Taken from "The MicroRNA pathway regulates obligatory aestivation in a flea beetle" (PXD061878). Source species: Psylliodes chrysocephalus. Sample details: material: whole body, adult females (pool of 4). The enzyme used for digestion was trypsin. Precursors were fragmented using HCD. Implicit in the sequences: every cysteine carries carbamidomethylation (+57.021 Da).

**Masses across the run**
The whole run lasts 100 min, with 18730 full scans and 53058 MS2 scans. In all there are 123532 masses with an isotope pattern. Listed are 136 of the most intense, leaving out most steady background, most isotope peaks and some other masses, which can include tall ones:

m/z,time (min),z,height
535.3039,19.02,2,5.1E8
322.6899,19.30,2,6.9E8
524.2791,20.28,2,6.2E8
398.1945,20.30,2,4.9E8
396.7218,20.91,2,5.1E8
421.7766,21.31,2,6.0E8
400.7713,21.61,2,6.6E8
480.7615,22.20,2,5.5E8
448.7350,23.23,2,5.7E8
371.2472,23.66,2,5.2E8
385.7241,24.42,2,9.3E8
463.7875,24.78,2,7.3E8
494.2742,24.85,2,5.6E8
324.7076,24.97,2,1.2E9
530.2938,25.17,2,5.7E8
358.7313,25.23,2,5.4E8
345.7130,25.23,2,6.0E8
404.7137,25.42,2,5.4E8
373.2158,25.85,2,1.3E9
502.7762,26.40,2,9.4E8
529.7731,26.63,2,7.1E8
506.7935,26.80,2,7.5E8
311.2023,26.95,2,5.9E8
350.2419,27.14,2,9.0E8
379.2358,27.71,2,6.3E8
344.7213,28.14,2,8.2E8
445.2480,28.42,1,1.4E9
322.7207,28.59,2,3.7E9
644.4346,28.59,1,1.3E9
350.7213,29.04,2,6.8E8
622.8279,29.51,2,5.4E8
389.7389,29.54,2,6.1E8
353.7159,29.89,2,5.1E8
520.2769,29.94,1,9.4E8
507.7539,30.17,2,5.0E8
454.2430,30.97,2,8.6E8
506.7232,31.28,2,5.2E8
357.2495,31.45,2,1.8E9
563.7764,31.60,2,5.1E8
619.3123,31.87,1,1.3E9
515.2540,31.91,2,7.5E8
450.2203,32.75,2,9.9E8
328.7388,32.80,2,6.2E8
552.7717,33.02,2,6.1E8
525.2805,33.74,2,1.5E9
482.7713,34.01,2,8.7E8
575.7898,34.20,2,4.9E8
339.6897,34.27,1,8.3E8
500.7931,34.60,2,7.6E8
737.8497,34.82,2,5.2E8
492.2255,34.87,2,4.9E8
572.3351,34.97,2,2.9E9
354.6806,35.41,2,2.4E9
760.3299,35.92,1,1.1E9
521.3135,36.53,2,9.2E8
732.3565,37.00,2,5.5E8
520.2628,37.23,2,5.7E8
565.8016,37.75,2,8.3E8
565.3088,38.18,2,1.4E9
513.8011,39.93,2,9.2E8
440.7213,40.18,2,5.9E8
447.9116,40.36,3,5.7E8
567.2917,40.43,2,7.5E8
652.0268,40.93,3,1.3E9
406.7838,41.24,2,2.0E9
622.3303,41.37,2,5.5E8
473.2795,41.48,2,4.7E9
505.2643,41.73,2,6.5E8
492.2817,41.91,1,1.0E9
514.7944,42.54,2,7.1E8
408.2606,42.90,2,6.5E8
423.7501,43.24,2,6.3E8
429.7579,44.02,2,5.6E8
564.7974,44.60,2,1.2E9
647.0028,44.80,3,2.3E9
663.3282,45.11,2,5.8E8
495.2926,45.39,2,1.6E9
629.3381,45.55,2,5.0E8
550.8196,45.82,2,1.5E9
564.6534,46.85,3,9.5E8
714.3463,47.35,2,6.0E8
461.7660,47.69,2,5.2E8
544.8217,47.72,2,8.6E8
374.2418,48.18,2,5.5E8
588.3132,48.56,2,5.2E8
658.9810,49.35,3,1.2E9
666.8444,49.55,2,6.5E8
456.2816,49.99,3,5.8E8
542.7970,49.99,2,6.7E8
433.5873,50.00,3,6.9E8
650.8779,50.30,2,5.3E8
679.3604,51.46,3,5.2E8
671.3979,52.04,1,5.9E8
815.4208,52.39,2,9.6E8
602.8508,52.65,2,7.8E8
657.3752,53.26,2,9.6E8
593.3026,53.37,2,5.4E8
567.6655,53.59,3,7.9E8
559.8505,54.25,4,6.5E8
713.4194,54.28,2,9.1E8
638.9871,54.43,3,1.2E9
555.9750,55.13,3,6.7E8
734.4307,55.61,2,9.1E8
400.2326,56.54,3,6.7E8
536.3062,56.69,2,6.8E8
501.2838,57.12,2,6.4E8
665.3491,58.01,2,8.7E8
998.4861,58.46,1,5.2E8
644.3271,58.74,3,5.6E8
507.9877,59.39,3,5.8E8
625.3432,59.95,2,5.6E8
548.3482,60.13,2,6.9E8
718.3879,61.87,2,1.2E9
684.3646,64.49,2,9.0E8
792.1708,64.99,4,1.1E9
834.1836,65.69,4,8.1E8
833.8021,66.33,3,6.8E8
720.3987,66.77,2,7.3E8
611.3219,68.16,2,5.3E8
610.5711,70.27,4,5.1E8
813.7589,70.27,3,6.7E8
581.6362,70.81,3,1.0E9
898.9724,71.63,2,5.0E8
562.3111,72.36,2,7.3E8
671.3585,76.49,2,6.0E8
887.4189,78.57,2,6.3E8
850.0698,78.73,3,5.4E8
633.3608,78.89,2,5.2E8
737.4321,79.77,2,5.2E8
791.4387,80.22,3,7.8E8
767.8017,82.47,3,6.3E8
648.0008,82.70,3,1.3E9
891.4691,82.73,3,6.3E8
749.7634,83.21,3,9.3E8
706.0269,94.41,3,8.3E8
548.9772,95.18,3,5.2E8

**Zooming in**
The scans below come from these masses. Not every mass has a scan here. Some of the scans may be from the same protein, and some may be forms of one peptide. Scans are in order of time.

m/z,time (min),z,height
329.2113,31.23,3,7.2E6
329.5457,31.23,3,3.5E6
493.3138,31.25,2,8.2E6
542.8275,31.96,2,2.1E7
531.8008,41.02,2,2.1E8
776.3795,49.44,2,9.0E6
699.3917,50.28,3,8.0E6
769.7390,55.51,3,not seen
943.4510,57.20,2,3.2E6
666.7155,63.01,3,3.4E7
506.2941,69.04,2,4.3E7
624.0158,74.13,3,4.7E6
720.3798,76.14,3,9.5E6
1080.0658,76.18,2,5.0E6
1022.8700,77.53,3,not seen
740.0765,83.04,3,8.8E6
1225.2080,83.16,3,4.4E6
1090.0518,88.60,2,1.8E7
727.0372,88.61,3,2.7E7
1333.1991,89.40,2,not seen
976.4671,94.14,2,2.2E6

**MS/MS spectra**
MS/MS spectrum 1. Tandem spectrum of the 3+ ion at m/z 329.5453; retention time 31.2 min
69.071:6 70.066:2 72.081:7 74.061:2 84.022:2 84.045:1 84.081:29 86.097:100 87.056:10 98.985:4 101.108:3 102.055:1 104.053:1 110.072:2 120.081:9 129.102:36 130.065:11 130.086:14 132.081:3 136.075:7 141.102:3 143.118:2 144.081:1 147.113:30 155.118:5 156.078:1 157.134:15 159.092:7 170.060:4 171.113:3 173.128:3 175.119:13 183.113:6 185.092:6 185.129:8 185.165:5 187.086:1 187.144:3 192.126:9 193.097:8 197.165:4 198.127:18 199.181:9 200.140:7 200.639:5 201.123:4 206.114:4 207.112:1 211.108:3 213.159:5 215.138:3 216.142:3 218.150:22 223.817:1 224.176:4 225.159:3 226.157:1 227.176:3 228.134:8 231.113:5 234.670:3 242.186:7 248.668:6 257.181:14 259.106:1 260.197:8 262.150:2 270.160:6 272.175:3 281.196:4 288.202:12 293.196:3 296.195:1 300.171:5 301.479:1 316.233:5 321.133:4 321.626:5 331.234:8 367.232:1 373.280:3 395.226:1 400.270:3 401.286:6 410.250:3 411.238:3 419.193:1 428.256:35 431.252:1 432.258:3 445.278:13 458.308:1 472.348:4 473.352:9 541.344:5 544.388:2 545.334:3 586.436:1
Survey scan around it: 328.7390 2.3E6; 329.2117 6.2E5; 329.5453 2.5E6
Best hit: KLWINLAK picked at isotope +1 [near certain]
Source protein: Adenylosuccinate lyase (PSYICH_LOCUS4437, A0A9P0CN10)
Interpreted peaks: 86.097 [L/I immonium] | 129.102 [y1-H2O] | 147.113 [y1] | 84.081 [K-NH3 immonium] | 218.150 [y2] | 130.086 [y1-NH3] | 445.278 [y4] | 87.056 [N immonium] | 331.234 [y3] | 200.140 [y2-H2O] | 242.186 [b2] | 159.092 [W immonium] | 541.344 [b4] | 201.123 [y2-NH3] | 224.176 [b2-H2O] | 101.108 [a1] | 410.250 [b3-H2O] | 225.159 [b2-NH3] | 400.270 [a3] | 411.238 [b3-NH3] | 74.061 [y1(2+)]

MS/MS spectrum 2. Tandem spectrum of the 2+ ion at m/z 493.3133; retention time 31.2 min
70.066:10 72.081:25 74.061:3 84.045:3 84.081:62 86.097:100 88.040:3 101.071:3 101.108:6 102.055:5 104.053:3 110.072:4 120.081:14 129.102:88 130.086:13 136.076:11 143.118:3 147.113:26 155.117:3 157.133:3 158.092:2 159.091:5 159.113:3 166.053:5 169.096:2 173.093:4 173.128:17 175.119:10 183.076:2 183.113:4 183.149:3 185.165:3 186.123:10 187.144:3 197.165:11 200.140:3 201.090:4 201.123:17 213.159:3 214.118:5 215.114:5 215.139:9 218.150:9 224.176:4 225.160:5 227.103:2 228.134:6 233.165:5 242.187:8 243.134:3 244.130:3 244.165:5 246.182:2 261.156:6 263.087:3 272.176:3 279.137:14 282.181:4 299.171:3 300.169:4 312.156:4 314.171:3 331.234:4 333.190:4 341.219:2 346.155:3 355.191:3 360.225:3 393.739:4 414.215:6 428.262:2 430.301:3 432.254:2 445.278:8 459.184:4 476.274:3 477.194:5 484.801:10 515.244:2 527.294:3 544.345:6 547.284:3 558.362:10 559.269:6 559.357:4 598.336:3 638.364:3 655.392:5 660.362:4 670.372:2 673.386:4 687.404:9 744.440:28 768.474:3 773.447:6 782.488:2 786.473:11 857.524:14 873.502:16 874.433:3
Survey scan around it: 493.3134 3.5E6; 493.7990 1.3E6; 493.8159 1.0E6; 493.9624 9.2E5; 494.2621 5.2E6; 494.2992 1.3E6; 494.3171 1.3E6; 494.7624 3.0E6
Best hit: KLWINLAK [near certain]
Source protein: Adenylosuccinate lyase (PSYICH_LOCUS4437, A0A9P0CN10)
Interpreted peaks: 86.097 [L/I immonium] | 129.102 [y1-H2O] | 84.081 [K-NH3 immonium] | 744.440 [y6] | 147.113 [y1] | 201.123 [y2-NH3] | 857.524 [y7] | 130.086 [y1-NH3] | 484.801 [precursor-NH3(2+)] | 558.362 [y5] | 218.150 [y2] | 445.278 [y4] | 242.187 [b2] | 101.108 [a1] | 414.215 [WIN internal] | 159.091 [W immonium] | 655.392 [b5] | 225.160 [b2-NH3] | 224.176 [b2-H2O] | 331.234 [y3] | 527.294 [LWIN internal] | 768.474 [b6] | 638.364 [b5-NH3] | 299.171 [NLA internal] | 200.140 [y2-H2O] | 341.219 [INL internal] | 428.262 [b3]

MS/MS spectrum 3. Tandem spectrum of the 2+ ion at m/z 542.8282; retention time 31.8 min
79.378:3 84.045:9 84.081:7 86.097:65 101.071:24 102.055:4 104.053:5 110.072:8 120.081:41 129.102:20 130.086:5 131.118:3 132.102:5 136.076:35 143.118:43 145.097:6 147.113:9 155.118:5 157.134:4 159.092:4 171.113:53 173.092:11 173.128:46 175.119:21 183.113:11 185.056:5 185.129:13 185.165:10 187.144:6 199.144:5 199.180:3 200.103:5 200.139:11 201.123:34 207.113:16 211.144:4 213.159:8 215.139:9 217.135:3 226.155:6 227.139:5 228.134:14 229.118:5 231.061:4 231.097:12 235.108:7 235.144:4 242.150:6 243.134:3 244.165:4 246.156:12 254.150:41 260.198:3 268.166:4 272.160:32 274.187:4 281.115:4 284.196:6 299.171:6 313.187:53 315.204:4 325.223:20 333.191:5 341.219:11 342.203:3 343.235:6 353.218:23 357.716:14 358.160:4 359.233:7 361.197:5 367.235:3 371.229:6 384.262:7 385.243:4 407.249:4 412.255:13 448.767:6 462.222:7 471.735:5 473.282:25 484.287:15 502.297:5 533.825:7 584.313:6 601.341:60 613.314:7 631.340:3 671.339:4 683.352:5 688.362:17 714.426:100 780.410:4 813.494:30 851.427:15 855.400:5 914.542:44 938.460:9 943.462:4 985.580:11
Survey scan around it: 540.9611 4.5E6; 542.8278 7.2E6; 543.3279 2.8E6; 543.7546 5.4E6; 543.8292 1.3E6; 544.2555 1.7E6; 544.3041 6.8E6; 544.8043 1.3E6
Best hit: VATVIQNLAR [near certain]
Source protein: Adenylosuccinate lyase (PSYICH_LOCUS4437, A0A9P0CN10)
Interpreted peaks: 714.426 [y6] | 86.097 [L/I immonium] | 601.341 [y5] | 171.113 [b2] | 173.128 [TV-CO internal] | 914.542 [y8] | 143.118 [a2] | 254.150 [b3-H2O] | 201.123 [TV internal] | 272.160 [b3] | 813.494 [y7] | 473.282 [y4] | 101.071 [Q immonium] | 353.218 [b4-H2O] | 175.119 [y1] | 484.287 [y9-H2O(2+)] | 228.134 [NL internal] | 357.716 [y6(2+)] | 185.129 [LA internal] | 246.156 [y2] | 183.113 [TV-H2O internal] | 341.219 [VIQ internal] | 985.580 [y9] | 173.092 [AT internal] | 200.139 [NL-CO internal] | 185.165 [VI-CO internal] | 84.045 [Q-NH3 immonium] | 213.159 [VI internal] | 533.825 [precursor-H2O(2+)] | 371.229 [b4] | 343.235 [a4] | 145.097 [AT-CO internal] | 242.150 [IQ internal] | 448.767 [y8-H2O(2+)] | 299.171 [NLA internal] | 584.313 [y5-NH3] | 244.165 [a3] | 157.134 [LA-CO internal] | 385.243 [ATVI internal] | 407.249 [y7(2+)]

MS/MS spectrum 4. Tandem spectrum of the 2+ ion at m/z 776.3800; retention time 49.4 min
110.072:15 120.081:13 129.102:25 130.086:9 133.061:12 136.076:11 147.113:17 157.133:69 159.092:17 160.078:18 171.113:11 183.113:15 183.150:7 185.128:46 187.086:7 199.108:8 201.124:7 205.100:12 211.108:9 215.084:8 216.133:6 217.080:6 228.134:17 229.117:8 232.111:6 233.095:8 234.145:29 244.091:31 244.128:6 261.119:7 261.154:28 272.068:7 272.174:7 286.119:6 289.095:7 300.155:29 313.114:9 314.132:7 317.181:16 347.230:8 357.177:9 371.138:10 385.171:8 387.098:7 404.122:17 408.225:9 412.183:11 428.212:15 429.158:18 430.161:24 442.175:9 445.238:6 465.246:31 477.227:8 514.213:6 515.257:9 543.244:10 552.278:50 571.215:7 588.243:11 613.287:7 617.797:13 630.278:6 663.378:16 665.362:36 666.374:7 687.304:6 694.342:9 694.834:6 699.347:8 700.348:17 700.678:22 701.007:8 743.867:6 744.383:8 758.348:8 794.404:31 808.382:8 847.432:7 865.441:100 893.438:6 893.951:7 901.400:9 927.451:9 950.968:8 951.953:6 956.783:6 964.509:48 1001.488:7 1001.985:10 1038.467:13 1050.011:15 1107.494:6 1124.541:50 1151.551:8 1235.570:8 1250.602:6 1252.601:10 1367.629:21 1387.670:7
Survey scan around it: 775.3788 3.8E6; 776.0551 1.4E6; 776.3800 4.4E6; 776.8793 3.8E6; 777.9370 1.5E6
Best hit: ALDQCVAELSGFNK [near certain]
Source protein: Adenylosuccinate lyase (PSYICH_LOCUS4437, A0A9P0CN10)
Interpreted peaks: 865.441 [y8] | 157.133 [a2] | 1124.541 [y10] | 552.278 [y5] | 964.509 [y9] | 185.128 [b2] | 665.362 [y6] | 794.404 [y7] | 244.091 [DQ internal] | 465.246 [y4] | 300.155 [b3] | 261.154 [y2] | 129.102 [y1-H2O] | 1367.629 [y12] | 147.113 [y1] | 404.122 [DQC internal] | 428.212 [b4] | 183.113 [LS-H2O internal] | 120.081 [F immonium] | 617.797 [y11-H2O(2+)] | 171.113 [VA internal] | 588.243 [b5] | 1252.601 [y11] | 408.225 [y3] | 130.086 [y1-NH3] | 357.177 [LDQ internal] | 1235.570 [y11-NH3] | 229.117 [LD internal] | 758.348 [b7] | 571.215 [b5-NH3] | 289.095 [QC internal] | 201.124 [LS internal] | 847.432 [y8-H2O] | 244.128 [y2-NH3]

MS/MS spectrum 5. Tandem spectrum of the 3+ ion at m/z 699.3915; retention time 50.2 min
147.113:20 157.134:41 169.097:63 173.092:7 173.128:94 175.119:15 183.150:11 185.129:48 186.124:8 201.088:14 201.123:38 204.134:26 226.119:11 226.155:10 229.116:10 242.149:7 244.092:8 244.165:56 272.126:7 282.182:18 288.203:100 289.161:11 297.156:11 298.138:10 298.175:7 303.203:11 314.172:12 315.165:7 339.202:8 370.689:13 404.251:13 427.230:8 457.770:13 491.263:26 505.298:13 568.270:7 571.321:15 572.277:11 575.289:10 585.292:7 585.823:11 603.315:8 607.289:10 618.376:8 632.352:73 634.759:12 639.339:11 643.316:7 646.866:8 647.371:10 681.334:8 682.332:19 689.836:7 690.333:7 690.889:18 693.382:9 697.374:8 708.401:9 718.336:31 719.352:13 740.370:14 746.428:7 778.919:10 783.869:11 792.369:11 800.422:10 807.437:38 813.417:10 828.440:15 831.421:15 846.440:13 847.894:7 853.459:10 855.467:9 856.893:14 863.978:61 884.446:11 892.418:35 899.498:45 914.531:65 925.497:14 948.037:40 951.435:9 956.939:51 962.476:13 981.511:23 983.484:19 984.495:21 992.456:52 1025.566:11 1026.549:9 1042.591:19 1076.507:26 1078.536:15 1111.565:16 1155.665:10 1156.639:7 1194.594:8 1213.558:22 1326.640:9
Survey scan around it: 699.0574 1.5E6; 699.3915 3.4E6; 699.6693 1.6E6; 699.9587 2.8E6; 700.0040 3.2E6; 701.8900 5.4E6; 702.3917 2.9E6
Best hit: SLPALGYTHLQPAQLTTVGK picked at isotope +1 [near certain]
Source protein: Adenylosuccinate lyase (PSYICH_LOCUS4437, A0A9P0CN10)
Interpreted peaks: 173.128 [a2] | 632.352 [y18(3+)] | 914.531 [y9] | 863.978 [y16(2+)] | 899.498 [y17(2+)] | 201.123 [b2] | 807.437 [y15(2+)] | 204.134 [y2] | 147.113 [y1] | 1042.591 [y10] | 282.182 [LPA internal] | 457.770 [y9(2+)] | 404.251 [y4] | 505.298 [y5] | 297.156 [QPA internal] | 1025.566 [y10-NH3] | 303.203 [y3] | 778.919 [y14(2+)] | 1155.665 [y11] | 647.371 [y12(2+) M+1] | 855.467 [y16-NH3(2+)] | 693.382 [precursor-NH3(3+)] | 618.376 [y6] | 603.315 [PALGYT internal] | 339.202 [LQP internal] | 186.124 [y2-H2O] | 646.866 [y12(2+)] | 242.149 [ALG internal] | 298.175 [b3]

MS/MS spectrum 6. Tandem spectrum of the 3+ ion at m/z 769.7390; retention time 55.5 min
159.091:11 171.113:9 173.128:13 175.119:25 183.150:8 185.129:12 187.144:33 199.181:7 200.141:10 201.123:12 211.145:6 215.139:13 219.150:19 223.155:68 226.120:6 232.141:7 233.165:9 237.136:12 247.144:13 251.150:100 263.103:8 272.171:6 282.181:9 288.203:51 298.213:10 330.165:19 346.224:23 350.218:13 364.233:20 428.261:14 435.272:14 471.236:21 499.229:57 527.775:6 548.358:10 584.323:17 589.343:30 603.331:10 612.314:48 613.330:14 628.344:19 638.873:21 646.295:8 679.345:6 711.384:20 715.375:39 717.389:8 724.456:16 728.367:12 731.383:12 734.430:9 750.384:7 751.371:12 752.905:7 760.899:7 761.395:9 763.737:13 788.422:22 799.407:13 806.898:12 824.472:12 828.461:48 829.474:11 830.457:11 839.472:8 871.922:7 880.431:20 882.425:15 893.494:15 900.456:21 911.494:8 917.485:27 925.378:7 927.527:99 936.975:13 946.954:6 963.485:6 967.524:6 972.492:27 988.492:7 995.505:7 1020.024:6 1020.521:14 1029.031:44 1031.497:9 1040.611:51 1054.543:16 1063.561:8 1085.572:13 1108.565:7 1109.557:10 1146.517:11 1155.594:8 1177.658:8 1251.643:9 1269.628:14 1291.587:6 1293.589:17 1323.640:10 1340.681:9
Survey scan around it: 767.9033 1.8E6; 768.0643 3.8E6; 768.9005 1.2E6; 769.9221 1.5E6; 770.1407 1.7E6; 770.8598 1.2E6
Best hit: HLIALFSNAANTHSVQWLER [near certain]
Source protein: Adenylosuccinate lyase (PSYICH_LOCUS4437, A0A9P0CN10)
Interpreted peaks: 251.150 [b2] | 223.155 [a2] | 1029.031 [y18(2+)] | 917.485 [y7] | 972.492 [y17(2+)] | 175.119 [y1] | 346.224 [b3-H2O] | 900.456 [y7-NH3] | 364.233 [b3] | 880.431 [y15(2+)] | 1054.543 [y8] | 1020.521 [y18-NH3(2+)] | 1269.628 [y10] | 435.272 [b4] | 1085.572 [y19(2+)] | 936.975 [y16(2+)] | 763.737 [precursor-H2O(3+)] | 806.898 [y14(2+)] | 731.383 [y5] | 159.091 [W immonium] | 830.457 [y6] | 1323.640 [y11-NH3] | 548.358 [b5] | 603.331 [y4] | 298.213 [LIA internal] | 1340.681 [y11] | 1155.594 [y9] | 871.922 [y15-NH3(2+)] | 527.775 [y8(2+)] | 1020.024 [y18-H2O(2+)] | 967.524 [b9] | 963.485 [y17-H2O(2+)]

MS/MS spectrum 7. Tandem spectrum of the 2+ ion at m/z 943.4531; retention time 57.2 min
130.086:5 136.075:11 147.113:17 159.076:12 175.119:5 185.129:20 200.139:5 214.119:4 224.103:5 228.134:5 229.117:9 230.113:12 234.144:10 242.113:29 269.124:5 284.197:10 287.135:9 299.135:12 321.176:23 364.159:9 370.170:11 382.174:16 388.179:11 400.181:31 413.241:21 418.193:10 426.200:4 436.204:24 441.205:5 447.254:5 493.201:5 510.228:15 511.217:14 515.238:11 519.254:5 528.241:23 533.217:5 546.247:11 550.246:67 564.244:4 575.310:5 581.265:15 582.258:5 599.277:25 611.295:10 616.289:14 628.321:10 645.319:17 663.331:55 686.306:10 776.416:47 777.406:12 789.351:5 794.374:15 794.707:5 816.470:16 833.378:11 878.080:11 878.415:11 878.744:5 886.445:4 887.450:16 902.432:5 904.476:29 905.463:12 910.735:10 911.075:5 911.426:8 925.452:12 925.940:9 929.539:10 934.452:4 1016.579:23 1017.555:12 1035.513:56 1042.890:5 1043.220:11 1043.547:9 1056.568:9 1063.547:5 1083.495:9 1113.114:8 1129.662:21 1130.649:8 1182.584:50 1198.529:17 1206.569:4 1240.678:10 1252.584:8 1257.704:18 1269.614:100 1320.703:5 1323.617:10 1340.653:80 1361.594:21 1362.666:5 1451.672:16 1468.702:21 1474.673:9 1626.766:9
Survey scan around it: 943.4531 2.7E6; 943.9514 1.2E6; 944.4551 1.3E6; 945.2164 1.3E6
Best hit: GTTGTQASFMQLLNDSSK [near certain]
Source protein: Adenylosuccinate lyase (PSYICH_LOCUS4437, A0A9P0CN10)
Interpreted peaks: 1269.614 [y11] | 1340.653 [y12] | 550.246 [y5] | 1035.513 [y9] | 663.331 [y6] | 1182.584 [y10] | 776.416 [y7] | 400.181 [b5-H2O] | 242.113 [b3-H2O] | 904.476 [y8] | 599.277 [b7-H2O] | 436.204 [y4] | 321.176 [y3] | 528.241 [b6-H2O] | 1468.702 [y13] | 645.319 [y6-H2O] | 147.113 [y1] | 1451.672 [y13-NH3] | 887.450 [y8-NH3] | 159.076 [b2] | 299.135 [b4-H2O] | 230.113 [TQ internal] | 546.247 [b6] | 833.378 [b9-H2O] | 686.306 [b8-H2O] | 234.144 [y2] | 1323.617 [y12-NH3] | 418.193 [b5] | 1626.766 [y15] | 287.135 [GTQ internal] | 1252.584 [y11-NH3] | 228.134 [LN internal] | 269.124 [GTQ-H2O internal] | 200.139 [LN-CO internal] | 533.217 [y5-NH3] | 130.086 [y1-NH3] | 934.452 [precursor-H2O(2+)]

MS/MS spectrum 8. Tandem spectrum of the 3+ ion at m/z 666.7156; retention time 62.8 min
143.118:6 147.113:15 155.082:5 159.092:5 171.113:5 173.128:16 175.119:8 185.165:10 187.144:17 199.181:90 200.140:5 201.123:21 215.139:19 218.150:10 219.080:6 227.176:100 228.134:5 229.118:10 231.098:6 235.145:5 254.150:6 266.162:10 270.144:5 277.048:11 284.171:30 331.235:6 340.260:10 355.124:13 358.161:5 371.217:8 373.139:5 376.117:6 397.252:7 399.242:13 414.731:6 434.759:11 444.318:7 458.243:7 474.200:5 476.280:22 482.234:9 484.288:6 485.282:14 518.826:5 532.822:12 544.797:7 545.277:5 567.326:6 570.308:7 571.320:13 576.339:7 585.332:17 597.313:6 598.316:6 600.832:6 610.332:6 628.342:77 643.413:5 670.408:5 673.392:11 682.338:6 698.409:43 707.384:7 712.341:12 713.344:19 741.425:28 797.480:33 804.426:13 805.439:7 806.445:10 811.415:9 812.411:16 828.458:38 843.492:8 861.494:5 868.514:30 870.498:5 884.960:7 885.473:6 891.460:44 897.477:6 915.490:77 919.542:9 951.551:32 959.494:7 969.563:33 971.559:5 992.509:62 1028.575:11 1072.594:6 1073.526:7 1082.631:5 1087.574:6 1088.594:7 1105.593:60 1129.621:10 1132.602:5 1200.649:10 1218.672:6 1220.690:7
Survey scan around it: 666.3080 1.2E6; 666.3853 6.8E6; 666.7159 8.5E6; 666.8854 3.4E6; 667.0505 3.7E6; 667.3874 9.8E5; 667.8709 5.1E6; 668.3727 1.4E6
Best hit: KVDLEIVATLSSLGSSIHK picked at isotope +1 [near certain]
Source protein: Adenylosuccinate lyase (PSYICH_LOCUS4437, A0A9P0CN10)
Interpreted peaks: 915.490 [y9] | 628.342 [y6] | 698.409 [b6] | 828.458 [y8] | 969.563 [b9] | 797.480 [b7] | 951.551 [b9-H2O] | 284.171 [y2] | 868.514 [b8] | 741.425 [y7] | 476.280 [b9-H2O(2+)] | 201.123 [LS internal] | 215.139 [TL internal] | 187.144 [TL-CO internal] | 173.128 [LS-CO internal] | 147.113 [y1] | 485.282 [b9(2+)] | 399.242 [b7(2+)] | 571.320 [y5] | 532.822 [b10-H2O(2+)] | 1028.575 [y10] | 434.759 [b8(2+)] | 266.162 [y2-H2O] | 1200.649 [y12] | 229.118 [DL internal] | 1129.621 [y11] | 371.217 [y7(2+)] | 397.252 [y3] | 458.243 [y9(2+)] | 576.339 [b11-H2O(2+)] | 143.118 [VA-CO internal] | 414.731 [y8(2+)] | 600.832 [y12(2+)] | 897.477 [y9-H2O] | 610.332 [y6-H2O] | 484.288 [y4] | 171.113 [VA internal] | 358.161 [DLE internal]

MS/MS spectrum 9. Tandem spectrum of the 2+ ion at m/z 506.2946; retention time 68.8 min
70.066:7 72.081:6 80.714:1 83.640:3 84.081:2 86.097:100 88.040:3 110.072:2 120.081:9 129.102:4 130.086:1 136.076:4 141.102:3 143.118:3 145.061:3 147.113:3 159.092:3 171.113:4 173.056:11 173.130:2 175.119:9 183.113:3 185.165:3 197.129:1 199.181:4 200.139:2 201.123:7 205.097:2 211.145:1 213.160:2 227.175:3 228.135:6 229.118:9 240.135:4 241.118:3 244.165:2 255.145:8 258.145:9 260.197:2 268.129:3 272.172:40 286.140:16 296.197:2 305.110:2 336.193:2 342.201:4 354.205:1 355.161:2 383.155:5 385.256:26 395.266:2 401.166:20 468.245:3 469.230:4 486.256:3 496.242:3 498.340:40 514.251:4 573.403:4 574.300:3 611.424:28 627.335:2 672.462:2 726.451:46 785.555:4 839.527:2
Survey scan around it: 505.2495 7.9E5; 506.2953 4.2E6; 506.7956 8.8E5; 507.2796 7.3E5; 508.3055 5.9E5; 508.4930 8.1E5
Best hit: DGLDLLIPR [near certain]
Source protein: Adenylosuccinate lyase (PSYICH_LOCUS4437, A0A9P0CN10)
Interpreted peaks: 86.097 [L/I immonium] | 726.451 [y6] | 498.340 [y4] | 272.172 [y2] | 611.424 [y5] | 385.256 [y3] | 401.166 [b4] | 286.140 [b3] | 173.056 [b2] | 258.145 [a3] | 175.119 [y1] | 229.118 [LD internal] | 255.145 [y2-NH3] | 201.123 [LD-CO internal] | 70.066 [P immonium] | 383.155 [b4-H2O] | 514.251 [b5] | 171.113 [GL internal] | 342.201 [LDL internal] | 199.181 [LL-CO internal] | 486.256 [a5] | 145.061 [a2] | 143.118 [GL-CO internal] | 268.129 [b3-H2O] | 88.040 [a1] | 227.175 [LL internal] | 496.242 [b5-H2O] | 627.335 [b6] | 839.527 [y7] | 211.145 [IP internal]

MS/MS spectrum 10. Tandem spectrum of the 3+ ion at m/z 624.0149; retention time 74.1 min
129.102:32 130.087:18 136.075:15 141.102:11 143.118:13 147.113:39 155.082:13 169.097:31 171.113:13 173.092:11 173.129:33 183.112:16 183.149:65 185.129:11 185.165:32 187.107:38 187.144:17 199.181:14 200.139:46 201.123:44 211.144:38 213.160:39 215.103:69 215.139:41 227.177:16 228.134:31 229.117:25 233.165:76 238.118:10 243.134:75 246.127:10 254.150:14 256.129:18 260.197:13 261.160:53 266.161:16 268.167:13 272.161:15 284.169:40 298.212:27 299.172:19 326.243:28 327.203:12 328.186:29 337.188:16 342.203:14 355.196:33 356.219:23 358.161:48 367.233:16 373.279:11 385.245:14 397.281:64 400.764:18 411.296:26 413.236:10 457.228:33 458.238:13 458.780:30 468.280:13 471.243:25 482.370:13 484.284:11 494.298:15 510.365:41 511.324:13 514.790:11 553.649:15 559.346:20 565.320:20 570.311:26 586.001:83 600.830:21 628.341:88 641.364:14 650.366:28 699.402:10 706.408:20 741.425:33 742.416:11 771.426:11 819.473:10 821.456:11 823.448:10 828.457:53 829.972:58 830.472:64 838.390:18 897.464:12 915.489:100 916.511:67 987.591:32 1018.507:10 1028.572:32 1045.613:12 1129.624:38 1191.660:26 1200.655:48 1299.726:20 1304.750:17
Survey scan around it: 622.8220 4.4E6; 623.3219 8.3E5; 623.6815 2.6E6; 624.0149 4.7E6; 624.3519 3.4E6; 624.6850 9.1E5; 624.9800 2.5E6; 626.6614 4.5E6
Best hit: VDLEIVATLSSLGSSIHK picked at isotope +1 [near certain]
Source protein: Adenylosuccinate lyase (PSYICH_LOCUS4437, A0A9P0CN10)
Interpreted peaks: 915.489 [y9] | 628.341 [y6] | 215.103 [b2] | 828.457 [y8] | 358.161 [DLE internal] | 1200.655 [y12] | 284.169 [y2] | 147.113 [y1] | 187.107 [a2] | 1129.624 [y11] | 741.425 [y7] | 457.228 [b4] | 1028.572 [y10] | 129.102 [y1-H2O] | 328.186 [b3] | 650.366 [y13(2+)] | 570.311 [b5] | 471.243 [DLEI internal] | 356.219 [LEI internal] | 600.830 [y12(2+)] | 565.320 [y11(2+)] | 1299.726 [y13] | 130.087 [y1-NH3] | 266.161 [y2-H2O] | 272.161 [VAT internal] | 342.203 [EIV internal] | 641.364 [y13-H2O(2+)] | 385.245 [IVAT internal] | 254.150 [VAT-H2O internal] | 771.426 [y15(2+)] | 514.790 [y10(2+)] | 484.284 [y4] | 413.236 [EIVA internal] | 823.448 [b8-H2O]

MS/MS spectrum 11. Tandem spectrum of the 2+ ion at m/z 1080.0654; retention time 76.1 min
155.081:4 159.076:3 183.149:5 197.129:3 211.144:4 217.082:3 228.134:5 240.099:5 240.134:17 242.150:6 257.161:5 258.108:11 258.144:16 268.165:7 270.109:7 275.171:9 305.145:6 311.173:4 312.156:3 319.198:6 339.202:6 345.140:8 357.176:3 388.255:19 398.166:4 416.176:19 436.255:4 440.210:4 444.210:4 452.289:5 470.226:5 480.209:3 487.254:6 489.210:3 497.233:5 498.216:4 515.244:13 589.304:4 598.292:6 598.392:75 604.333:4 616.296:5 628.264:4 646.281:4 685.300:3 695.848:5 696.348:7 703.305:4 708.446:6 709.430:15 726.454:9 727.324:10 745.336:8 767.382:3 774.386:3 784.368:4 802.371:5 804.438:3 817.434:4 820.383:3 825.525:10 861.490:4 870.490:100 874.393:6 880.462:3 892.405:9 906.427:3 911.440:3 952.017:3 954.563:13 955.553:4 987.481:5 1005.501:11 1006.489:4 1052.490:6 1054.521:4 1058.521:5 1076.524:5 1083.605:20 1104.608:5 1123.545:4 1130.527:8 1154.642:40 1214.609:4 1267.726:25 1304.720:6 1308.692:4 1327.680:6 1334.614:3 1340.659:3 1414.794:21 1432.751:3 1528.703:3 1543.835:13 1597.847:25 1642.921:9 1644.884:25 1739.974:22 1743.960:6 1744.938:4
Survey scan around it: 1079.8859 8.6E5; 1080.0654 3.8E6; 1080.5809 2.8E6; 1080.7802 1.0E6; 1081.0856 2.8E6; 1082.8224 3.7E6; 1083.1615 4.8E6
Best hit: ASEQVTEFLAEEVQPILQK [near certain]
Source protein: Adenylosuccinate lyase (PSYICH_LOCUS4437, A0A9P0CN10)
Interpreted peaks: 598.392 [y5] | 1154.642 [y10] | 1644.884 [y14] | 1267.726 [y11] | 1414.794 [y12] | 1083.605 [y9] | 388.255 [y3] | 416.176 [b4] | 258.144 [y2-NH3] | 709.430 [y6-NH3] | 954.563 [y8] | 1543.835 [y13] | 515.244 [b5] | 258.108 [EQ internal] | 727.324 [b7-H2O] | 825.525 [y7] | 726.454 [y6] | 892.405 [b8] | 275.171 [y2] | 345.140 [SEQ internal] | 745.336 [b7] | 270.109 [b3-H2O] | 874.393 [b8-H2O] | 339.202 [QPI internal] | 487.254 [a5] | 1743.960 [y15] | 242.150 [LQ internal] | 240.099 [EQ-H2O internal] | 987.481 [b9-H2O] | 1058.521 [b10-H2O] | 228.134 [QV internal] | 1076.524 [b10] | 497.233 [b5-H2O] | 452.289 [QPIL internal] | 257.161 [y2-H2O] | 616.296 [b6] | 183.149 [PI-CO internal] | 211.144 [PI internal] | 498.216 [b5-NH3] | 444.210 [SEQV internal] | 398.166 [b4-H2O] | 159.076 [b2] | 357.176 [EQV internal] | 217.082 [SE internal] | 1334.614 [b12]

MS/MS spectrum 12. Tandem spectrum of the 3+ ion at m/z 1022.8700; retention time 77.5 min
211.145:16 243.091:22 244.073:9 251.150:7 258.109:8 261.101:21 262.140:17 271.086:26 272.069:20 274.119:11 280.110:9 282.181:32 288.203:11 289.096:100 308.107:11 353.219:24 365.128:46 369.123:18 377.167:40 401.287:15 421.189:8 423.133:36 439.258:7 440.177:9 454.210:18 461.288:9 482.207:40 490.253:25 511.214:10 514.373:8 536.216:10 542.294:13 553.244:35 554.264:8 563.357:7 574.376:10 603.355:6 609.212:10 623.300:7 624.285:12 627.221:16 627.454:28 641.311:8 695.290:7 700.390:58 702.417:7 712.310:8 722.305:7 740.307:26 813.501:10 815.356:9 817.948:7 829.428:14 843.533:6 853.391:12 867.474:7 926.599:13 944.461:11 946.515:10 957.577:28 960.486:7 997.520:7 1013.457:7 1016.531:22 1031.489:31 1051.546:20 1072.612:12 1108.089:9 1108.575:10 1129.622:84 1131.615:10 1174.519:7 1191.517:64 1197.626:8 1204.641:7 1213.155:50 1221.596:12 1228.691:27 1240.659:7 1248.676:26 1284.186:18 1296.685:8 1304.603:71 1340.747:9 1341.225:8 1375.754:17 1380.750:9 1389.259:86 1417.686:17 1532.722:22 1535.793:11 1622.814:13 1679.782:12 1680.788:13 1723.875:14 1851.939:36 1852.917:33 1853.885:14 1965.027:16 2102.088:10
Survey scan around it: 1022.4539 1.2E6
Best hit: QCPLAAPIIHLGATSCFVGDNTDLIILR picked at isotope +1 [near certain]
Source protein: Adenylosuccinate lyase (PSYICH_LOCUS4437, A0A9P0CN10)
Interpreted peaks: 289.096 [b2] | 1389.259 [y26(2+)] | 1129.622 [y10] | 1213.155 [y22(2+)] | 482.207 [b4-NH3] | 1851.939 [y17] | 553.244 [b5-NH3] | 282.181 [PLA internal] | 957.577 [y8] | 627.454 [y5] | 1228.691 [y11] | 1248.676 [y23(2+)] | 271.086 [b2-H2O] | 353.219 [PLAA internal] | 1016.531 [precursor-H2O(3+)] | 261.101 [a2] | 1051.546 [y19(2+)] | 272.069 [b2-NH3] | 1284.186 [y24(2+)] | 369.123 [b3-NH3] | 1375.754 [y12] | 1965.027 [y18] | 211.145 [PL internal] | 401.287 [y3] | 1723.875 [y15] | 1622.814 [y14] | 542.294 [b10-H2O(2+)] | 1072.612 [y9] | 624.285 [b6-NH3] | 1535.793 [y13] | 288.203 [y2] | 308.107 [CF internal] | 2102.088 [y19] | 946.515 [b9-H2O] | 574.376 [PIIHL internal] | 1380.750 [y26-NH3(2+)] | 1340.747 [y25(2+)] | 280.110 [CF-CO internal] | 461.288 [PIIH internal] | 1108.089 [y20(2+)] | 641.311 [b6] | 514.373 [y4] | 1197.626 [b11-NH3] | 623.300 [b6-H2O] | 960.486 [b18-NH3(2+)] | 1204.641 [y22-NH3(2+)] | 251.150 [IH internal] | 563.357 [PLAAPI internal] | 997.520 [b19(2+)] | 843.533 [y7]

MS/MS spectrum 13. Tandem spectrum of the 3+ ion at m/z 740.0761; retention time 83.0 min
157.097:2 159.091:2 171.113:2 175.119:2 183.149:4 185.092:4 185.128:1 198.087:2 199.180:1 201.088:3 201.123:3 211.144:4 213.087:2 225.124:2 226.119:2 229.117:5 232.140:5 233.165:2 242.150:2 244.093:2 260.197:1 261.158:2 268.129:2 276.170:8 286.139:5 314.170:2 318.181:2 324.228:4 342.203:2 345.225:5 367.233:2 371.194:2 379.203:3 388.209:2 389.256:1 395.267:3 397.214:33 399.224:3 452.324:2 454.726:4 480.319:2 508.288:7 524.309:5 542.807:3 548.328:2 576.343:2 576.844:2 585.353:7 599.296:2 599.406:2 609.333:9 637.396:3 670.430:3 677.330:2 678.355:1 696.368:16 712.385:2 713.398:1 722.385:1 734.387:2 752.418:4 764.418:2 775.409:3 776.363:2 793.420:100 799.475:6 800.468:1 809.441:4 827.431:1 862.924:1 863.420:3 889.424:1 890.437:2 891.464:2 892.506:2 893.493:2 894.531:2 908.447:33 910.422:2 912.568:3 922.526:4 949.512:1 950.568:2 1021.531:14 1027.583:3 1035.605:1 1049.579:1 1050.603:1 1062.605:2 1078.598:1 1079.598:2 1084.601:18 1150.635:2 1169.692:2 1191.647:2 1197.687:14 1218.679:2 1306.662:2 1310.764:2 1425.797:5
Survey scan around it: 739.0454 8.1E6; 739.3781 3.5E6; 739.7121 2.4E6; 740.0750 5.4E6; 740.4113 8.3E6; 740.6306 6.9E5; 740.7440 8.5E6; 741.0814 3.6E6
Best hit: FKPILAELDGLLDPSTYIGR [near certain]
Source protein: Adenylosuccinate lyase (PSYICH_LOCUS4437, A0A9P0CN10)
Interpreted peaks: 793.420 [y7] | 397.214 [y7(2+)] | 908.447 [y8] | 1084.601 [b10] | 696.368 [y6] | 1021.531 [y9] | 1197.687 [b11] | 609.333 [y5] | 276.170 [b2] | 508.288 [y4] | 799.475 [b7] | 1425.797 [b13] | 286.139 [LDG internal] | 232.140 [y2] | 229.117 [LD internal] | 524.309 [PILAE internal] | 345.225 [y3] | 324.228 [PIL internal] | 185.092 [PS internal] | 454.726 [y8(2+)] | 183.149 [PI-CO internal] | 211.144 [PI internal] | 670.430 [b6] | 201.088 [AE internal] | 637.396 [PILAEL internal] | 1027.583 [b9] | 395.267 [PILA internal] | 775.409 [y7-H2O] | 201.123 [LD-CO internal] | 399.224 [LDGL internal] | 542.807 [b10(2+)] | 1191.647 [y11] | 1169.692 [a11] | 314.170 [LAE internal] | 175.119 [y1] | 890.437 [y8-H2O] | 452.324 [KPIL internal] | 388.209 [y7-H2O(2+)] | 1306.662 [y12] | 171.113 [GL internal] | 157.097 [PS-CO internal] | 1310.764 [b12] | 342.203 [LLD internal] | 213.087 [DP internal] | 185.128 [LA internal] | 713.398 [b13(2+)] | 678.355 [y6-H2O]

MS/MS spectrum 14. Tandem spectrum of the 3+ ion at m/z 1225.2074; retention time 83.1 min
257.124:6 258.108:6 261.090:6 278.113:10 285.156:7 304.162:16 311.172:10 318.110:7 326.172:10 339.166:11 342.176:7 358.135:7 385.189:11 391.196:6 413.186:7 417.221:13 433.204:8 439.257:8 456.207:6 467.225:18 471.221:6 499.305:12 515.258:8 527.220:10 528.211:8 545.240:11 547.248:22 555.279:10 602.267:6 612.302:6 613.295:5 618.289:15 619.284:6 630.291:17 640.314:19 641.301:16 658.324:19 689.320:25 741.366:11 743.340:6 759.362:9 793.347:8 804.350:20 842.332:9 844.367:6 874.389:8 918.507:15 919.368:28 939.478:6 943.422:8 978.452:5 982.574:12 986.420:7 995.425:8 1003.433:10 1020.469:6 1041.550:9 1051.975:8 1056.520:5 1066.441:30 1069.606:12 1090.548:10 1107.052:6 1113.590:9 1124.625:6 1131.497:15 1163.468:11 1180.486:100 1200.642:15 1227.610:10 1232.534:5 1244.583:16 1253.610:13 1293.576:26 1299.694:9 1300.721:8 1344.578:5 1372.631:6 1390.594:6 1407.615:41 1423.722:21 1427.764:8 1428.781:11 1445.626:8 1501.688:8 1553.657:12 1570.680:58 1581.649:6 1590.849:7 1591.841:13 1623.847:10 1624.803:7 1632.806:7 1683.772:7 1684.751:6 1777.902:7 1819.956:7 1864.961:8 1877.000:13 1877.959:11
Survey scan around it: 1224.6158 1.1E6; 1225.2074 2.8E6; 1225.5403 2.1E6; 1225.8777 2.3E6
Best hit: EMGLNITDEQIQEMENNIYNINFDDAANEER picked at isotope +1 [near certain]
Source protein: Adenylosuccinate lyase (PSYICH_LOCUS4437, A0A9P0CN10)
Interpreted peaks: 1180.486 [y10] | 1570.680 [y13] | 1407.615 [y12] | 1066.441 [y9] | 919.368 [y8] | 1293.576 [y11] | 689.320 [y6] | 547.248 [y4] | 804.350 [y7] | 658.324 [b6] | 640.314 [b6-H2O] | 1244.583 [b11] | 641.301 [b6-NH3] | 304.162 [y2] | 618.289 [y5] | 1131.497 [b10] | 1553.657 [y13-NH3] | 1163.468 [y10-NH3] | 741.366 [b7-H2O] | 545.240 [b5] | 1003.433 [b9] | 278.113 [YN internal] | 759.362 [b7] | 528.211 [b5-NH3] | 1501.688 [b13] | 433.204 [y3] | 874.389 [b8] | 285.156 [GLN internal] | 342.176 [NNI internal] | 986.420 [b9-NH3] | 413.186 [b4-H2O] | 1683.772 [y14] | 358.135 [ENN internal] | 318.110 [b3] | 1390.594 [y12-NH3] | 261.090 [b2] | 1372.631 [b12] | 391.196 [NIY internal] | 471.221 [ENNI internal] | 258.108 [EQ internal] | 257.124 [AAN internal]

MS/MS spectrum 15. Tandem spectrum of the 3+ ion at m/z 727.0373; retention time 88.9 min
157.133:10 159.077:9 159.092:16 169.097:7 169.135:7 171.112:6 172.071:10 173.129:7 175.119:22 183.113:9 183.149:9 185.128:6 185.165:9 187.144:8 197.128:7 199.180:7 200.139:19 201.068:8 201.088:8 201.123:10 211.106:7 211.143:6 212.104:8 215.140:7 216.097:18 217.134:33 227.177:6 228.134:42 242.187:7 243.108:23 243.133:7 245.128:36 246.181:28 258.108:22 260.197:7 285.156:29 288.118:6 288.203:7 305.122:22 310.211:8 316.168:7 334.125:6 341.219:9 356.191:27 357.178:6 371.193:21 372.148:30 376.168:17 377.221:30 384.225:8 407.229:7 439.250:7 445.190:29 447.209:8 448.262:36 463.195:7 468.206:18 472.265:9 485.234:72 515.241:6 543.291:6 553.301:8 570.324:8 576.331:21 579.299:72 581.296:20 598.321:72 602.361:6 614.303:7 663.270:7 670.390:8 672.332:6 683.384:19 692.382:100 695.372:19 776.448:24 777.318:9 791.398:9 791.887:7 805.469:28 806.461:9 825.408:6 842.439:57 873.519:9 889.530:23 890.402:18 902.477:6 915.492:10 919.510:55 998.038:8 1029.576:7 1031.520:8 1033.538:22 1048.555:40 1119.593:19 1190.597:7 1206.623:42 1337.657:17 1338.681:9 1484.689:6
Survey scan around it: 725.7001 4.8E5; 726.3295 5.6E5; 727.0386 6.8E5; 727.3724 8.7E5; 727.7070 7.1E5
Best hit: INQELPFMSAENLIMAMVK [near certain]
Source protein: Adenylosuccinate lyase (PSYICH_LOCUS4437, A0A9P0CN10)
Interpreted peaks: 692.382 [y6] | 598.321 [b5] | 485.234 [b4] | 579.299 [y5] | 842.439 [b7] | 919.510 [y8] | 1206.623 [y11] | 228.134 [b2] | 1048.555 [y9] | 448.262 [y4] | 245.128 [PF internal] | 217.134 [PF-CO internal] | 372.148 [NQE internal] | 377.221 [y3] | 805.469 [y7] | 246.181 [y2] | 356.191 [b3] | 243.108 [NQ internal] | 258.108 [QE internal] | 371.193 [QEL internal] | 581.296 [b5-NH3] | 200.139 [a2] | 695.372 [b6] | 1119.593 [y10] | 468.206 [b4-NH3] | 376.168 [PFM internal] | 1337.657 [y12] | 183.149 [LP-CO internal] | 791.398 [y14(2+)] | 159.077 [SA internal] | 341.219 [NLI internal] | 570.324 [a5] | 201.088 [AE internal] | 447.209 [IMAM internal] | 1031.520 [y9-NH3] | 211.106 [b2-NH3] | 199.180 [LI-CO internal] | 243.133 [EL internal] | 215.140 [EL-CO internal] | 316.168 [IMA internal] | 211.143 [LP internal] | 357.178 [ENL internal] | 227.177 [LI internal] | 334.125 [MAM internal] | 288.118 [SAE internal] | 902.477 [y8-NH3] | 825.408 [b7-NH3]

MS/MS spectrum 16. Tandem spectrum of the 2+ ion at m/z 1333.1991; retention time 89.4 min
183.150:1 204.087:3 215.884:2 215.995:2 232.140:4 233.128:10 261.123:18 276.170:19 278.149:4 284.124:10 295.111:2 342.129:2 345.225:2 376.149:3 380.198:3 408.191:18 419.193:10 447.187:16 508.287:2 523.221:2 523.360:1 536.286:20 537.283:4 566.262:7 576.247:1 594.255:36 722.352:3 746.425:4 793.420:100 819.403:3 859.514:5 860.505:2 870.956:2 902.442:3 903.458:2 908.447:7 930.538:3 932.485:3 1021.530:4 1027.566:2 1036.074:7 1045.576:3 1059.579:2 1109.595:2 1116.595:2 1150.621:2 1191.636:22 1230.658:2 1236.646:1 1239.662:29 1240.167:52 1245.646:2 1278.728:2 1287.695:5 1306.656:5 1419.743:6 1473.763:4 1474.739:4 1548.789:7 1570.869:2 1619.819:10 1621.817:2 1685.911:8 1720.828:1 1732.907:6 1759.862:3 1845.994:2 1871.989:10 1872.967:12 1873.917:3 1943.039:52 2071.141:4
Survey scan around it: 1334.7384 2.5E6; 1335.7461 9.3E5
Best hit: ADPYFKPILAELDGLLDPSTYIGR picked at isotope +1 [near certain]
Source protein: Adenylosuccinate lyase (PSYICH_LOCUS4437, A0A9P0CN10)
Interpreted peaks: 793.420 [y7] | 1943.039 [y18] | 1240.167 [y22(2+) M+1] | 594.255 [b5] | 1239.662 [y22(2+)] | 1191.636 [y11] | 536.286 [PYFK internal] | 276.170 [FK internal] | 261.123 [PY internal] | 408.191 [PYF internal] | 447.187 [b4] | 1619.819 [y15] | 419.193 [a4] | 1871.989 [b17] | 284.124 [b3] | 233.128 [PY-CO internal] | 1036.074 [y19(2+)] | 566.262 [a5] | 1548.789 [y14] | 908.447 [y8] | 1732.907 [y16] | 1419.743 [y13] | 1306.656 [y12] | 1473.763 [b13] | 232.140 [y2] | 1021.530 [y9] | 746.425 [PYFKPI internal] | 2071.141 [y19] | 1045.576 [b9] | 932.485 [b8] | 722.352 [b6] | 819.403 [b7] | 376.149 [DPY internal] | 1845.994 [y17] | 1027.566 [b9-H2O] | 508.287 [y4] | 1116.595 [b10] | 1245.646 [b11] | 1230.658 [y22-H2O(2+)] | 345.225 [y3] | 523.221 [DPYF internal] | 1236.646 [b23-H2O(2+)] | 576.247 [b5-H2O]

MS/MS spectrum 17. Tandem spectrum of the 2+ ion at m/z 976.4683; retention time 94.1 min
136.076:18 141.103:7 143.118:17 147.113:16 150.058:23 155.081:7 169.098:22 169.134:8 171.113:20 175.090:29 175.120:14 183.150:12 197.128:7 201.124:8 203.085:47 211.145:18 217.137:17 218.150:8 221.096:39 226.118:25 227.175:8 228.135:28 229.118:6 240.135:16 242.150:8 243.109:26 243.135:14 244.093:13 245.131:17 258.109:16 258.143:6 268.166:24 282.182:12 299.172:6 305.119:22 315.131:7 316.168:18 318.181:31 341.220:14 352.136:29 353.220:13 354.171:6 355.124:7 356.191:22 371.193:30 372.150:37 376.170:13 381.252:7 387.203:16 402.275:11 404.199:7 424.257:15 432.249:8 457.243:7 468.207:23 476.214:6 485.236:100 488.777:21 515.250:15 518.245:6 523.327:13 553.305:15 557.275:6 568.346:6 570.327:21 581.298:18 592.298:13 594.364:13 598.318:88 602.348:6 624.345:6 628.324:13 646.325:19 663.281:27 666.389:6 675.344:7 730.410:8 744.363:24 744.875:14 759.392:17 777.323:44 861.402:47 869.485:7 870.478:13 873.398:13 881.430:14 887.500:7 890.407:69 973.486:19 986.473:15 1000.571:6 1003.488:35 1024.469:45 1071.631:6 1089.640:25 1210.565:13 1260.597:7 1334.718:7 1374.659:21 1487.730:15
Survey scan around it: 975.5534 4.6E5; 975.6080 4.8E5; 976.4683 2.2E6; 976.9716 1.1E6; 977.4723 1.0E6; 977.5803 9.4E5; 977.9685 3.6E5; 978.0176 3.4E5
Compared with scan 15, the neutral mass is about 227.17 Da lighter. The peaks in common include that scan's b2, b3, b4 and b5. Moved by the same mass: that scan's y3 to 150.058 (y1 here), y4 to 221.096 (y2 here), y5 to 352.136 (y3 here).
Best hit: INQELPFMSAENLIMAM [near certain]
Source protein: Adenylosuccinate lyase (PSYICH_LOCUS4437, A0A9P0CN10)
Interpreted peaks: 485.236 [b4] | 598.318 [b5] | 203.085 [y2-H2O] | 221.096 [y2] | 372.150 [NQE internal] | 371.193 [QEL internal] | 352.136 [y3] | 228.135 [b2] | 663.281 [PFMSAE internal] | 468.207 [b4-NH3] | 150.058 [y1] | 356.191 [b3] | 570.327 [a5] | 1374.659 [b12] | 973.486 [b8] | 316.168 [IMA internal] | 581.298 [b5-NH3] | 1487.730 [b13] | 341.220 [NLI internal] | 376.170 [PFM internal] | 1260.597 [b11] | 315.131 [AEN internal] | 457.243 [a4]

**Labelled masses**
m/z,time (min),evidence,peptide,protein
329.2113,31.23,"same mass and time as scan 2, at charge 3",KLWINLAK,Adenylosuccinate lyase (A0A9P0CN10)
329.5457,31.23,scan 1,KLWINLAK picked at isotope +1,Adenylosuccinate lyase (A0A9P0CN10)
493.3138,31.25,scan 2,KLWINLAK,Adenylosuccinate lyase (A0A9P0CN10)
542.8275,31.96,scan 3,VATVIQNLAR,Adenylosuccinate lyase (A0A9P0CN10)
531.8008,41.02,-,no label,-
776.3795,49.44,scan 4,ALDQCVAELSGFNK,Adenylosuccinate lyase (A0A9P0CN10)
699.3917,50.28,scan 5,SLPALGYTHLQPAQLTTVGK picked at isotope +1,Adenylosuccinate lyase (A0A9P0CN10)
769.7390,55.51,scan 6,HLIALFSNAANTHSVQWLER,Adenylosuccinate lyase (A0A9P0CN10)
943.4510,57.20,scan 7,GTTGTQASFMQLLNDSSK,Adenylosuccinate lyase (A0A9P0CN10)
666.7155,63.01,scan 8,KVDLEIVATLSSLGSSIHK picked at isotope +1,Adenylosuccinate lyase (A0A9P0CN10)
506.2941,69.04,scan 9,DGLDLLIPR,Adenylosuccinate lyase (A0A9P0CN10)
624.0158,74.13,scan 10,VDLEIVATLSSLGSSIHK picked at isotope +1,Adenylosuccinate lyase (A0A9P0CN10)
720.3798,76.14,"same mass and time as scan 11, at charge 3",ASEQVTEFLAEEVQPILQK,Adenylosuccinate lyase (A0A9P0CN10)
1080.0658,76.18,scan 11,ASEQVTEFLAEEVQPILQK,Adenylosuccinate lyase (A0A9P0CN10)
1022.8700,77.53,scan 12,QCPLAAPIIHLGATSCFVGDNTDLIILR picked at isotope +1,Adenylosuccinate lyase (A0A9P0CN10)
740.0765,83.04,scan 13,FKPILAELDGLLDPSTYIGR,Adenylosuccinate lyase (A0A9P0CN10)
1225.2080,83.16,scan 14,EMGLNITDEQIQEMENNIYNINFDDAANEER picked at isotope +1,Adenylosuccinate lyase (A0A9P0CN10)
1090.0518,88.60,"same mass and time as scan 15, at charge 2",INQELPFMSAENLIMAMVK,Adenylosuccinate lyase (A0A9P0CN10)
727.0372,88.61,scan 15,INQELPFMSAENLIMAMVK,Adenylosuccinate lyase (A0A9P0CN10)
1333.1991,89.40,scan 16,ADPYFKPILAELDGLLDPSTYIGR picked at isotope +1,Adenylosuccinate lyase (A0A9P0CN10)
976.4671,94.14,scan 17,INQELPFMSAENLIMAM,Adenylosuccinate lyase (A0A9P0CN10)

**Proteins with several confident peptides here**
- Scans 1, 2, 3, 4, 5, 6, 7, 8, 9, 10, 11, 12, 13, 14, 15, 16 and 17: 16 peptides of Adenylosuccinate lyase (PSYICH_LOCUS4437, A0A9P0CN10). These scans cover residues 42-49, 53-83, 99-145, 152-171, 201-218, 221-234, 246-264, 310-329, 373-391 and 429-471 of its 486 residues.